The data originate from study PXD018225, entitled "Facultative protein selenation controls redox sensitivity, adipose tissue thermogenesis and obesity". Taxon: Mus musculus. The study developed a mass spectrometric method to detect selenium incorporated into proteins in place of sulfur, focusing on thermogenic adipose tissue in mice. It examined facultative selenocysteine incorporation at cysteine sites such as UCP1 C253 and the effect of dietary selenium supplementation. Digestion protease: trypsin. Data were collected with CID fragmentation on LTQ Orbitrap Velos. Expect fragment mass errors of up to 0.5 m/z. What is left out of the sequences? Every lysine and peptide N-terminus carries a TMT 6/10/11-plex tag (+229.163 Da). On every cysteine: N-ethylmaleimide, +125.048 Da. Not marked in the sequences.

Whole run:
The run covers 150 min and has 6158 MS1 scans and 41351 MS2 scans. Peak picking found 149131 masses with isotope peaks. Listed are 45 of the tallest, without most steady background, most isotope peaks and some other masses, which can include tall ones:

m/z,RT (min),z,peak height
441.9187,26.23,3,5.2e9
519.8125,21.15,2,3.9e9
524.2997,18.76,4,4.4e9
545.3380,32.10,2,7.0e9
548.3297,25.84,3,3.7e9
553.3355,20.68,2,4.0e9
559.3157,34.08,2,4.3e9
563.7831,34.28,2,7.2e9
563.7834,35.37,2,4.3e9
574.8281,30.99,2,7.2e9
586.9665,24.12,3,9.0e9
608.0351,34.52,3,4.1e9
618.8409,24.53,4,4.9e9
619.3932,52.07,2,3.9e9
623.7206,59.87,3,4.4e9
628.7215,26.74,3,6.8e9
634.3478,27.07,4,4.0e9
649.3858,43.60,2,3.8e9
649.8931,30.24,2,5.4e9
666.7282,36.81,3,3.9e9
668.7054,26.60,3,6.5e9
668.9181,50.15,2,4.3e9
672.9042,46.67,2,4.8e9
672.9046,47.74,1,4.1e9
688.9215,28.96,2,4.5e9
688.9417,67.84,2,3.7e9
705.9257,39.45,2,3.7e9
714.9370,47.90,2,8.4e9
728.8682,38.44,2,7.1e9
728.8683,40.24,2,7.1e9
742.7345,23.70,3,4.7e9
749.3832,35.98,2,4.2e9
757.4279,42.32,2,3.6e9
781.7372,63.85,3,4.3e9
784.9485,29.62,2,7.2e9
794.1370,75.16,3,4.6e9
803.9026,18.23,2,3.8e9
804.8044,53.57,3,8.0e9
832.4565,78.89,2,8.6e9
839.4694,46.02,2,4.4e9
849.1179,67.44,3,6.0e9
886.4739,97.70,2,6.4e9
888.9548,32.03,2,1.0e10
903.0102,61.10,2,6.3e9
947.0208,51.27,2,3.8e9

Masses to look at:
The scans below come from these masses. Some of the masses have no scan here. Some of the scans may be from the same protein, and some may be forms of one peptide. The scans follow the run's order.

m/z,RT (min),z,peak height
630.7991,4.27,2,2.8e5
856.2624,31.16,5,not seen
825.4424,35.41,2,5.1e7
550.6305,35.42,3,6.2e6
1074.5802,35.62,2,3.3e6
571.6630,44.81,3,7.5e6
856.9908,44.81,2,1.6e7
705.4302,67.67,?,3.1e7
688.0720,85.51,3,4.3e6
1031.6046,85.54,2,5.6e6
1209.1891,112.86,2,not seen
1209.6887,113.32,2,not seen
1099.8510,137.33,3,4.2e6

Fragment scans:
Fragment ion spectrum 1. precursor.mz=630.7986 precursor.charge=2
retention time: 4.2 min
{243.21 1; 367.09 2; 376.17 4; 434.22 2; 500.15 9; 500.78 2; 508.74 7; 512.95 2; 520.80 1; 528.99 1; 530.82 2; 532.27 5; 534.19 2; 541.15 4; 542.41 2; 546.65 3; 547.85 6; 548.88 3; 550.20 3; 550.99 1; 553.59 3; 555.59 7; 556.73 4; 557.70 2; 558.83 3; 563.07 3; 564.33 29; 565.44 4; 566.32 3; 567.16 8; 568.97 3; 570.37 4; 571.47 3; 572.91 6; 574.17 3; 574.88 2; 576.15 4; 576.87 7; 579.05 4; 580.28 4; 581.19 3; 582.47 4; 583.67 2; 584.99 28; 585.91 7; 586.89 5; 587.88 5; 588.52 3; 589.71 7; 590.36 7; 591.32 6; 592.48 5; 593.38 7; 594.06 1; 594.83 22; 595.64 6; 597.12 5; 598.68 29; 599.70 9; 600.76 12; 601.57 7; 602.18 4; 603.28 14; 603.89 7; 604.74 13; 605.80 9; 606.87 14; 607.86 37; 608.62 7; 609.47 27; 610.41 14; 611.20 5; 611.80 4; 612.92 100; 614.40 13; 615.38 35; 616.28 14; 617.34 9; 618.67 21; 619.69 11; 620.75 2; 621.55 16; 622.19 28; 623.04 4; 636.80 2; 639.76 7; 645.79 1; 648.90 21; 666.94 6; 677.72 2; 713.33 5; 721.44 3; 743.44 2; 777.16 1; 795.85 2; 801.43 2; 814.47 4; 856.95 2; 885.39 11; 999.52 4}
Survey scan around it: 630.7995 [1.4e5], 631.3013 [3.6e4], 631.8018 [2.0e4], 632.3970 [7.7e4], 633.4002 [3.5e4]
Assignments: none
What it could be: not identified

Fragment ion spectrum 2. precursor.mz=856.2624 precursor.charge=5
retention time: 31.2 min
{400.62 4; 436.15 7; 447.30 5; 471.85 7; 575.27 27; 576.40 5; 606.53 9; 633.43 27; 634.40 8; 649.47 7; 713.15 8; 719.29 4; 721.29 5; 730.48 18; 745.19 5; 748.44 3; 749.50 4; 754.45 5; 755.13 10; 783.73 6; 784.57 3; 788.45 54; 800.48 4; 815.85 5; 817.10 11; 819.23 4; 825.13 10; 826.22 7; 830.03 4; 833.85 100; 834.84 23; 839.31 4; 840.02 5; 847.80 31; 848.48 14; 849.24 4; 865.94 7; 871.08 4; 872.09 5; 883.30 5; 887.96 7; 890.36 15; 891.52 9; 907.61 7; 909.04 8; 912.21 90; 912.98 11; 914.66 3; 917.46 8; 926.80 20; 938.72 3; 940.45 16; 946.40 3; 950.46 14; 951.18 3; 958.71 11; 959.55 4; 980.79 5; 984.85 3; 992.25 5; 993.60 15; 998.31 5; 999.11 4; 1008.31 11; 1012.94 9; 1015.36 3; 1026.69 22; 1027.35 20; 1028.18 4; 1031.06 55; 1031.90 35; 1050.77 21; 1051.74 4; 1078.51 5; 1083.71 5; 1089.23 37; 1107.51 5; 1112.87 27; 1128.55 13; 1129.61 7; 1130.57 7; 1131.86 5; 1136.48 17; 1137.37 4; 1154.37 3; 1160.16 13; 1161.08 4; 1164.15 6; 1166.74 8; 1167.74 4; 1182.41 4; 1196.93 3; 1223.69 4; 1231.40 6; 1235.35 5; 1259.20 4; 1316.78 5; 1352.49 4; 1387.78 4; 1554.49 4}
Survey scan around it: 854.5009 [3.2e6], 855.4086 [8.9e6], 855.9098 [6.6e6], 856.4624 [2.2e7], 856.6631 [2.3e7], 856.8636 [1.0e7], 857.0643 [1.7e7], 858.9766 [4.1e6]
Assignments: 447.30 y2, 633.43 y4, 748.44 y5, 890.36 y7, 909.04 y11 2+, 755.13 y15 3+, 950.46 y18 3+, 993.60 y19 3+, 1027.35 y20 3+, 1050.77 y21 3+, 1089.23 y22 3+, 1112.87 y23 3+, 1136.48 y24 3+, 1160.16 y25 3+, 575.27 b3, 800.48 b5, 1128.55 b9, 1008.31 b15 2+, 1166.74 b18 2+, 940.45 b20 3+, 730.48 y10 2+ or y5-H2O, 634.40 y4 13C, 891.52 y7 13C, 1129.61 b9 13C
What it could be: {"ESEPQAAADATEVKESTEEKPKDAADGEAK": 0.99}

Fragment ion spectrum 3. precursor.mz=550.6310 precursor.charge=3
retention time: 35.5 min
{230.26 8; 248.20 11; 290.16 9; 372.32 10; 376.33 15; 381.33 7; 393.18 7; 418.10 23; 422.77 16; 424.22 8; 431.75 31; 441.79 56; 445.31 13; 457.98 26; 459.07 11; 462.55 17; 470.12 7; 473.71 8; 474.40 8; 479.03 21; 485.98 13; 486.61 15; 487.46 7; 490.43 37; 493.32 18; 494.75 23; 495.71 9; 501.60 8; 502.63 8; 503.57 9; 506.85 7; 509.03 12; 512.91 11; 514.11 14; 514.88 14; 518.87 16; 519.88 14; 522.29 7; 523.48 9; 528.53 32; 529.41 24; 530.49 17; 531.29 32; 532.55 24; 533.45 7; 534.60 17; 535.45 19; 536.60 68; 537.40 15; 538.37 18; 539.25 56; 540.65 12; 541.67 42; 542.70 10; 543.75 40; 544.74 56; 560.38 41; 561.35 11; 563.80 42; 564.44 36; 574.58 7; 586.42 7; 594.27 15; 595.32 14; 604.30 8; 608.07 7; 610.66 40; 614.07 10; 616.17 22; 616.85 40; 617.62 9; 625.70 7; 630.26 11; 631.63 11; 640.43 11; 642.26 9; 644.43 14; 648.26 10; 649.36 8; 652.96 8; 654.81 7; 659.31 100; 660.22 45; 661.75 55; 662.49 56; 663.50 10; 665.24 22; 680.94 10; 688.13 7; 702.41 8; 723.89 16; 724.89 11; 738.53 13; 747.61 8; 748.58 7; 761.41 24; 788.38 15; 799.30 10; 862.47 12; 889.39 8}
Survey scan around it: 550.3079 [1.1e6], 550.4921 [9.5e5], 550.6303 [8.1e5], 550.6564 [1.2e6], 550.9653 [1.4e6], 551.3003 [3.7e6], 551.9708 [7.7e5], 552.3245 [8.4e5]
Assignments: 290.16 y2, 418.10 y3, 531.29 y4, 788.38 y6, 889.39 y7, 445.31 y7 2+, 393.18 b1, 490.43 b2, 648.26 b4, 761.41 b5, 862.47 b6, 431.75 b6 2+, 560.38 b8 2+, 616.85 b9 2+, 680.94 b10 2+, 738.53 b11 2+, 544.74 prec-H2O 3+
What it could be: {"YPASLTQELQDR": 0.99}

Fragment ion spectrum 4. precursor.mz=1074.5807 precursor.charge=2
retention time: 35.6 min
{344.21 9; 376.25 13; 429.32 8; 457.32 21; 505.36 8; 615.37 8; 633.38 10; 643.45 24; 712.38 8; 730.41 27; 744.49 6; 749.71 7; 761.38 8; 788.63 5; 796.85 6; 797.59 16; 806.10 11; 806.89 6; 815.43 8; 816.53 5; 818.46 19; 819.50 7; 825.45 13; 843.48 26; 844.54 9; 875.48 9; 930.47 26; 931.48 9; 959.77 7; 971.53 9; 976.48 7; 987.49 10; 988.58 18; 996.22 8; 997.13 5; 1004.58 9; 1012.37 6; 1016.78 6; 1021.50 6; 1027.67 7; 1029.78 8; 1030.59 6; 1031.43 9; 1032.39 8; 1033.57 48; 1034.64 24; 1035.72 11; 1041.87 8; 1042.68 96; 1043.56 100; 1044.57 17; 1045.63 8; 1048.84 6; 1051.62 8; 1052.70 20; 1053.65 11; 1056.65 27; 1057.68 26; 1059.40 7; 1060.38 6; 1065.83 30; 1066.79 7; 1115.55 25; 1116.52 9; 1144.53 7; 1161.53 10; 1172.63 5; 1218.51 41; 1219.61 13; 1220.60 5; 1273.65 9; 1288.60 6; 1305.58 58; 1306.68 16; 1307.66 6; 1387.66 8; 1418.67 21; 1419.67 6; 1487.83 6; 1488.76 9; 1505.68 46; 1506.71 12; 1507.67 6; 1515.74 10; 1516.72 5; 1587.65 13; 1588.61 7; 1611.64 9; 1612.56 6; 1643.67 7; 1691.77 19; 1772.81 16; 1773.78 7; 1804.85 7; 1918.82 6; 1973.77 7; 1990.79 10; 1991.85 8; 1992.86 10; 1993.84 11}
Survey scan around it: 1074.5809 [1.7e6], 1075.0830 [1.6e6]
Assignments: 376.25 y1, 505.36 y2, 633.38 y3, 761.38 y4, 875.48 y5, 976.48 y6, 1033.57 y7, 1161.53 y8, 1218.51 y9, 1305.58 y10, 1418.67 y11, 1505.68 y12, 1691.77 y13, 1804.85 y14, 344.21 b1, 457.32 b2, 643.45 b3, 730.41 b4, 843.48 b5, 930.47 b6, 987.49 b7, 1115.55 b8, 1172.63 b9, 1273.65 b10, 1387.66 b11, 1515.74 b12, 1643.67 b13, 1772.81 b14, 1288.60 y10-NH3, 1488.76 y12-NH3, 712.38 b4-H2O, 825.45 b5-H2O, 429.32 a2, 615.37 a3, 815.43 a5, 1065.83 prec-H2O 2+, 844.54 b5 13C, 931.48 b6 13C, 1034.64 y7 13C, 1116.52 b8 13C, 1219.61 y9 13C, 1306.68 y10 13C, 1419.67 y11 13C, 1506.71 y12 13C, 1516.72 b12 13C, 1773.78 b14 13C
What it could be: {"NLWSLSGQGTNQQEK": 0.99}

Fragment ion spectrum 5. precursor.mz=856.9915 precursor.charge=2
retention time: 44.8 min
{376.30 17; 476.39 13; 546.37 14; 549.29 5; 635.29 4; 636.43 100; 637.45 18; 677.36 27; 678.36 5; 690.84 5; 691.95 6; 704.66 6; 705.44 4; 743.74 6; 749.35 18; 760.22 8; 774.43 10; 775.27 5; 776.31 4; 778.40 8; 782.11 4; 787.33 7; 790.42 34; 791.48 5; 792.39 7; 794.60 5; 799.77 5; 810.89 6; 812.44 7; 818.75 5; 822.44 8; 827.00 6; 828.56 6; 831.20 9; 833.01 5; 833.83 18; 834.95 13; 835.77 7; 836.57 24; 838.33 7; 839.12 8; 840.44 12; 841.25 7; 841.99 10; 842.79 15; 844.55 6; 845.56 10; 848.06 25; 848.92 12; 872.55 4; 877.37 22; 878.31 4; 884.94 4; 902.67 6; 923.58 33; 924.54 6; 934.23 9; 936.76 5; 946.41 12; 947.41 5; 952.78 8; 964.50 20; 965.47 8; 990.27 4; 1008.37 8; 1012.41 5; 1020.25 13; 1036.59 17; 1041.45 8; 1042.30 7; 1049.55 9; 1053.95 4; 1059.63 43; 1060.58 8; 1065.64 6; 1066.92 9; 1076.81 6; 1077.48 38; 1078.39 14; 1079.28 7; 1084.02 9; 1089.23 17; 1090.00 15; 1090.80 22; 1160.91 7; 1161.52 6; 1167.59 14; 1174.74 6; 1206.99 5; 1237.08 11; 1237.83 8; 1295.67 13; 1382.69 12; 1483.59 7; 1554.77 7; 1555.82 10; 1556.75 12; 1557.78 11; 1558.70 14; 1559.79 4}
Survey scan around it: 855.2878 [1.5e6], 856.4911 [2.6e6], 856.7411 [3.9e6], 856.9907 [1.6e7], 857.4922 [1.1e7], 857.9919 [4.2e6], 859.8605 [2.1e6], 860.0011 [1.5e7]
Assignments: 376.30 y1, 636.43 y3, 749.35 y4, 836.57 y5, 923.58 y6, 1036.59 y7, 1167.59 y8, 1295.67 y10, 1382.69 y11, 691.95 y11 2+, 546.37 b4, 677.36 b5, 790.42 b6, 877.37 b7, 964.50 b8, 1077.48 b9, 1174.74 b10, 946.41 b8-H2O, 1059.63 b9-H2O, 1049.55 a9, 848.06 prec-H2O 2+, 637.45 y3 13C, 678.36 b5 13C, 791.48 b6 13C, 878.31 b7 13C, 924.54 y6 13C, 947.41 b8-H2O 13C, 965.47 b8 13C, 1060.58 b9-H2O 13C, 1078.39 b9 13C
What it could be: {"TSGAMLSSLPYK": 0.99}

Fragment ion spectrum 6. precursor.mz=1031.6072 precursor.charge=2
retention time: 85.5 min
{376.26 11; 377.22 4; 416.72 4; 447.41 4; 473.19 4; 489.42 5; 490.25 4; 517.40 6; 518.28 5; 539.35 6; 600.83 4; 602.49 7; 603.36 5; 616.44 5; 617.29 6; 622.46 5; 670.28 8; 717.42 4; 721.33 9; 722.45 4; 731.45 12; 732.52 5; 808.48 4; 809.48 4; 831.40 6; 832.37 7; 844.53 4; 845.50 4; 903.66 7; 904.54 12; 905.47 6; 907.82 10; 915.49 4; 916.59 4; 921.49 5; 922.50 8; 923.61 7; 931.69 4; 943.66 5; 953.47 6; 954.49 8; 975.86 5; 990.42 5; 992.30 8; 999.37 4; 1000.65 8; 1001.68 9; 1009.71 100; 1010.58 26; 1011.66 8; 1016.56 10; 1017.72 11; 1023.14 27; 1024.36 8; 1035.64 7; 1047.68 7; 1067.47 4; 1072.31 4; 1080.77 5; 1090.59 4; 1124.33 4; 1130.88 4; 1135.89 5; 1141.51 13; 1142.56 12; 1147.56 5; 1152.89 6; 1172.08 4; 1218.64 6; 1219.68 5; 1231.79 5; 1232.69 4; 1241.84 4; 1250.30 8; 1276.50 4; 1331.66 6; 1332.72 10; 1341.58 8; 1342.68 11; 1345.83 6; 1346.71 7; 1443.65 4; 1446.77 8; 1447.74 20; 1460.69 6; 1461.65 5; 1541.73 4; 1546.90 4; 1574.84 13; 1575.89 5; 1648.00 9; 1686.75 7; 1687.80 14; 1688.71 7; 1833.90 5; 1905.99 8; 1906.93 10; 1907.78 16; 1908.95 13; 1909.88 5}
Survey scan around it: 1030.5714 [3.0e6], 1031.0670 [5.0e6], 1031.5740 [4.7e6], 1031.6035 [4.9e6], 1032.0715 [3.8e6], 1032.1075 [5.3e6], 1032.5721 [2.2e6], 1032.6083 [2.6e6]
Assignments: 376.26 y1, 602.49 y3, 731.45 y4, 844.53 y5, 915.49 y6, 1016.56 y7, 1231.79 y9, 1345.83 y10, 1446.77 y11, 517.40 b2, 717.42 b4, 831.40 b5, 1147.56 b8, 1218.64 b9, 1331.66 b10, 1460.69 b11, 1686.75 b13, 1443.65 b11-NH3, 377.22 y1 13C, 732.52 y4 13C, 1219.68 b9 13C, 1232.69 y9 13C, 1461.65 b11 13C
What it could be: {"WTVTNSQTAIELLK": 0.99}

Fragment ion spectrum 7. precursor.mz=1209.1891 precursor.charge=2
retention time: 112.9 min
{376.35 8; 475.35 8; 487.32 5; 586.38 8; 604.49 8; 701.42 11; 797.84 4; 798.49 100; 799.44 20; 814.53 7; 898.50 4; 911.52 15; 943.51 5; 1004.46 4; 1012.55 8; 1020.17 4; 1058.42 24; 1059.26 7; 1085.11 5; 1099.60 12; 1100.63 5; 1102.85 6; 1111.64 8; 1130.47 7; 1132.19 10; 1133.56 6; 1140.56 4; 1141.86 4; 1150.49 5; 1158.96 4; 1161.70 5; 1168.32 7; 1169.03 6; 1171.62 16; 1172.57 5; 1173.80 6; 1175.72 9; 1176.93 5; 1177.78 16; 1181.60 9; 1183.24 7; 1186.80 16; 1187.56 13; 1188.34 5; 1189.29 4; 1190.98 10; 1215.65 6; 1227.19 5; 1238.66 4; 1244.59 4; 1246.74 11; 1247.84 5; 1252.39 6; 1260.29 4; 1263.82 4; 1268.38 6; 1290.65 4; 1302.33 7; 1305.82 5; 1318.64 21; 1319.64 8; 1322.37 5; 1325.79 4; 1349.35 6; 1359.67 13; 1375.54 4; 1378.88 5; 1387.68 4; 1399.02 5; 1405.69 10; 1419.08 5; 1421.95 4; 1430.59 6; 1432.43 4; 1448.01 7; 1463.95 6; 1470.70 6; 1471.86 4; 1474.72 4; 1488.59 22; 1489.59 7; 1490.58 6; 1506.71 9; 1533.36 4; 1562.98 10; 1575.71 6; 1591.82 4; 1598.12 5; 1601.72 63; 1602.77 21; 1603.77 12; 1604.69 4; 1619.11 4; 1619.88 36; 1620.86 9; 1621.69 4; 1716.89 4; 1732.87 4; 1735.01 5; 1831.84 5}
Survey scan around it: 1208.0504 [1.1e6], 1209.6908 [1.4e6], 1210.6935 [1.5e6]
Assignments: 376.35 y1, 475.35 y2, 604.49 y3, 701.42 y4, 798.49 y5, 911.52 y6, 1012.55 y7, 1099.60 y8, 1246.74 y9, 1359.67 y10, 1474.72 y11, 1732.87 y13, 1831.84 y14, 487.32 b3, 586.38 b4, 814.53 b6, 943.51 b7, 1058.42 b8, 1171.62 b9, 1318.64 b10, 1405.69 b11, 1506.71 b12, 1619.88 b13, 1716.89 b14, 1387.68 b11-H2O, 1601.72 b13-H2O, 1290.65 a10, 1591.82 a13, 799.44 y5 13C, 1059.26 b8 13C, 1100.63 y8 13C, 1172.57 b9 13C, 1247.84 y9 13C, 1319.64 b10 13C, 1602.77 b13-H2O 13C, 1620.86 b13 13C
What it could be: {"SGLVVEEDLFSTLPPEVK": 0.99}

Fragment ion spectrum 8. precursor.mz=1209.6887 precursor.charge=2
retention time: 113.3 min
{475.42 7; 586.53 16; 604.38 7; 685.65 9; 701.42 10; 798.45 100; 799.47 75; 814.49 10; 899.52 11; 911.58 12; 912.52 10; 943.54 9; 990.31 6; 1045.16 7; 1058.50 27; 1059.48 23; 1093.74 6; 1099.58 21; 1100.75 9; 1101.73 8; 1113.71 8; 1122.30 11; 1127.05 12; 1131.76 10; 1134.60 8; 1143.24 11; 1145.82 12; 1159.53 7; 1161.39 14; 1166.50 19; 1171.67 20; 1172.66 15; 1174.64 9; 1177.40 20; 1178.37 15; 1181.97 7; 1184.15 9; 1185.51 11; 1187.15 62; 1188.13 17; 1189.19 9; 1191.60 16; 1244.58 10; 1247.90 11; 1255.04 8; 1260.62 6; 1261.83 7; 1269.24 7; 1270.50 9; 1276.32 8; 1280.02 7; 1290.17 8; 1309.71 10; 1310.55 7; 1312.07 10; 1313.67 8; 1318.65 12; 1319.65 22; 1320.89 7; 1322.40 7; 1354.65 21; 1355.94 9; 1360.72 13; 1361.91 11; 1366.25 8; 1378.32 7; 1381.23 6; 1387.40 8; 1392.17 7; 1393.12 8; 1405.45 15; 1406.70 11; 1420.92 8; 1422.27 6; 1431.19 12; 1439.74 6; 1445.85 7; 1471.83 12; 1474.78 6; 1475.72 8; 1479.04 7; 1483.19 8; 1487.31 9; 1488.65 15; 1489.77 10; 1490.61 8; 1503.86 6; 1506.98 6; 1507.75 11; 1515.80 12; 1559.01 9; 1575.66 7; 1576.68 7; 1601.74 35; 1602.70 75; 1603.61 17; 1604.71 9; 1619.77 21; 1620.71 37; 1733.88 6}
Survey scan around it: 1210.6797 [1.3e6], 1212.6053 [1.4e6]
Assignments: 475.42 y2, 604.38 y3, 701.42 y4, 798.45 y5, 911.58 y6, 1099.58 y8, 1474.78 y11, 814.49 b6, 943.54 b7, 1058.50 b8, 1171.67 b9, 1318.65 b10, 1619.77 b13, 1488.65 b12-H2O, 1601.74 b13-H2O, 1059.48 b8 13C, 1100.75 y8 13C, 1172.66 b9 13C, 1489.77 b12-H2O 13C
What it could be: {"SGLVVEEDLFSTLPPEVK with an M+1 precursor": 0.99}

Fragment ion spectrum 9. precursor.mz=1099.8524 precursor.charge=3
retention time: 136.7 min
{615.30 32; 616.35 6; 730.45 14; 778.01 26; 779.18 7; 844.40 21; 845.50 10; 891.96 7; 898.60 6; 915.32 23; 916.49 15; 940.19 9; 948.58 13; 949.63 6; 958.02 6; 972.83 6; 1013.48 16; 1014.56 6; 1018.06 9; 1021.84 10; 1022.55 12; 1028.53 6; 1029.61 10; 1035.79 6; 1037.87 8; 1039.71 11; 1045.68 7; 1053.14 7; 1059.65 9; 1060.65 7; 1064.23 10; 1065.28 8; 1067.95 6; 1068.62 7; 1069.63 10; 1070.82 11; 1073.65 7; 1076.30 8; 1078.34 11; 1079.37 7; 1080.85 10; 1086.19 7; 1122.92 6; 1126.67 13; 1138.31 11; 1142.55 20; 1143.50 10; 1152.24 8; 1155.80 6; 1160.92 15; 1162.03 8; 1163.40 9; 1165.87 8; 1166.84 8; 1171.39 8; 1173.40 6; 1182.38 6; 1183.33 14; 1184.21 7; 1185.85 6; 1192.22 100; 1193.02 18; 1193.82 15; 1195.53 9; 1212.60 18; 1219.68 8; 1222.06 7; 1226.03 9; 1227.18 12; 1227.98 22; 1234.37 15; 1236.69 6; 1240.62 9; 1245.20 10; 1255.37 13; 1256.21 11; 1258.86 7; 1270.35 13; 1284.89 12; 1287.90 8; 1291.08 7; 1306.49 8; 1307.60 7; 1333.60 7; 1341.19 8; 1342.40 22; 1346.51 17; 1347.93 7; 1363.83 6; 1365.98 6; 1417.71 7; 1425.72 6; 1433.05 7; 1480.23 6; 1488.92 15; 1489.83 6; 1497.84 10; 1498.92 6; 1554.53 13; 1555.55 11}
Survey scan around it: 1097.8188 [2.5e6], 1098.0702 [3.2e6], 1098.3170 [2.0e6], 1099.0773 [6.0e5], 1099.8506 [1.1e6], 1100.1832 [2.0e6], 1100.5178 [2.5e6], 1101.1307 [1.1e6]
Assignments: 615.30 y5, 730.45 y6, 844.40 y7, 915.32 y8, 1028.53 y9, 1142.55 y10, 1554.53 b12, 891.96 b13 2+, 948.58 b14 2+, 1021.84 b15 2+, 1192.22 b18 2+, 1284.89 b20 2+, 1342.40 b21 2+, 1497.84 b24 2+, 1069.63 b16-H2O 2+, 1126.67 b17-H2O 2+, 1078.34 b8-NH3 or b16 2+, 616.35 y5 13C, 845.50 y7 13C, 916.49 y8 13C, 1143.50 y10 13C, 1555.55 b12 13C
What it could be: {"SDFEENGSMDNVCLFLNLANDPTIER": 0.90}

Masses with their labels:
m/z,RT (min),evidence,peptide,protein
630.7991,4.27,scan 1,unknown,-
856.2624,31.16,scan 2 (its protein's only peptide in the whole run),ESEPQAAADATEVKESTEEKPKDAADGEAK,Basp1 (rests on one peptide)
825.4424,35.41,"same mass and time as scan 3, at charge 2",YPASLTQELQDR,Parp9
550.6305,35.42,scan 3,YPASLTQELQDR,Parp9
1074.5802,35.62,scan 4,NLWSLSGQGTNQQEK,Parp9
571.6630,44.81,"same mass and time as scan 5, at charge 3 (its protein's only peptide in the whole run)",TSGAMLSSLPYK,Dock8 (rests on one peptide)
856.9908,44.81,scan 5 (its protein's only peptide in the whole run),TSGAMLSSLPYK,Dock8 (rests on one peptide)
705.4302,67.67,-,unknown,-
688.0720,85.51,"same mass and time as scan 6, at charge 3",WTVTNSQTAIELLK,Parp9
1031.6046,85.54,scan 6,WTVTNSQTAIELLK,Parp9
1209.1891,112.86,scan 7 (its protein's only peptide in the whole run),SGLVVEEDLFSTLPPEVK,Lrrc8a (rests on one peptide)
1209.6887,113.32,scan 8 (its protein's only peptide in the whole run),SGLVVEEDLFSTLPPEVK with an M+1 precursor,Lrrc8a (rests on one peptide)
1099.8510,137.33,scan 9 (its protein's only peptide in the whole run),SDFEENGSMDNVCLFLNLANDPTIER,Atp6v1b2 (rests on one peptide)

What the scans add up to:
- Scans 3, 4 and 6: 3 peptides of Protein mono-ADP-ribosyltransferase PARP9 (Parp9, Q8CAS9). These scans cover residues 203-216, 626-640 and 653-664 of its 866 residues.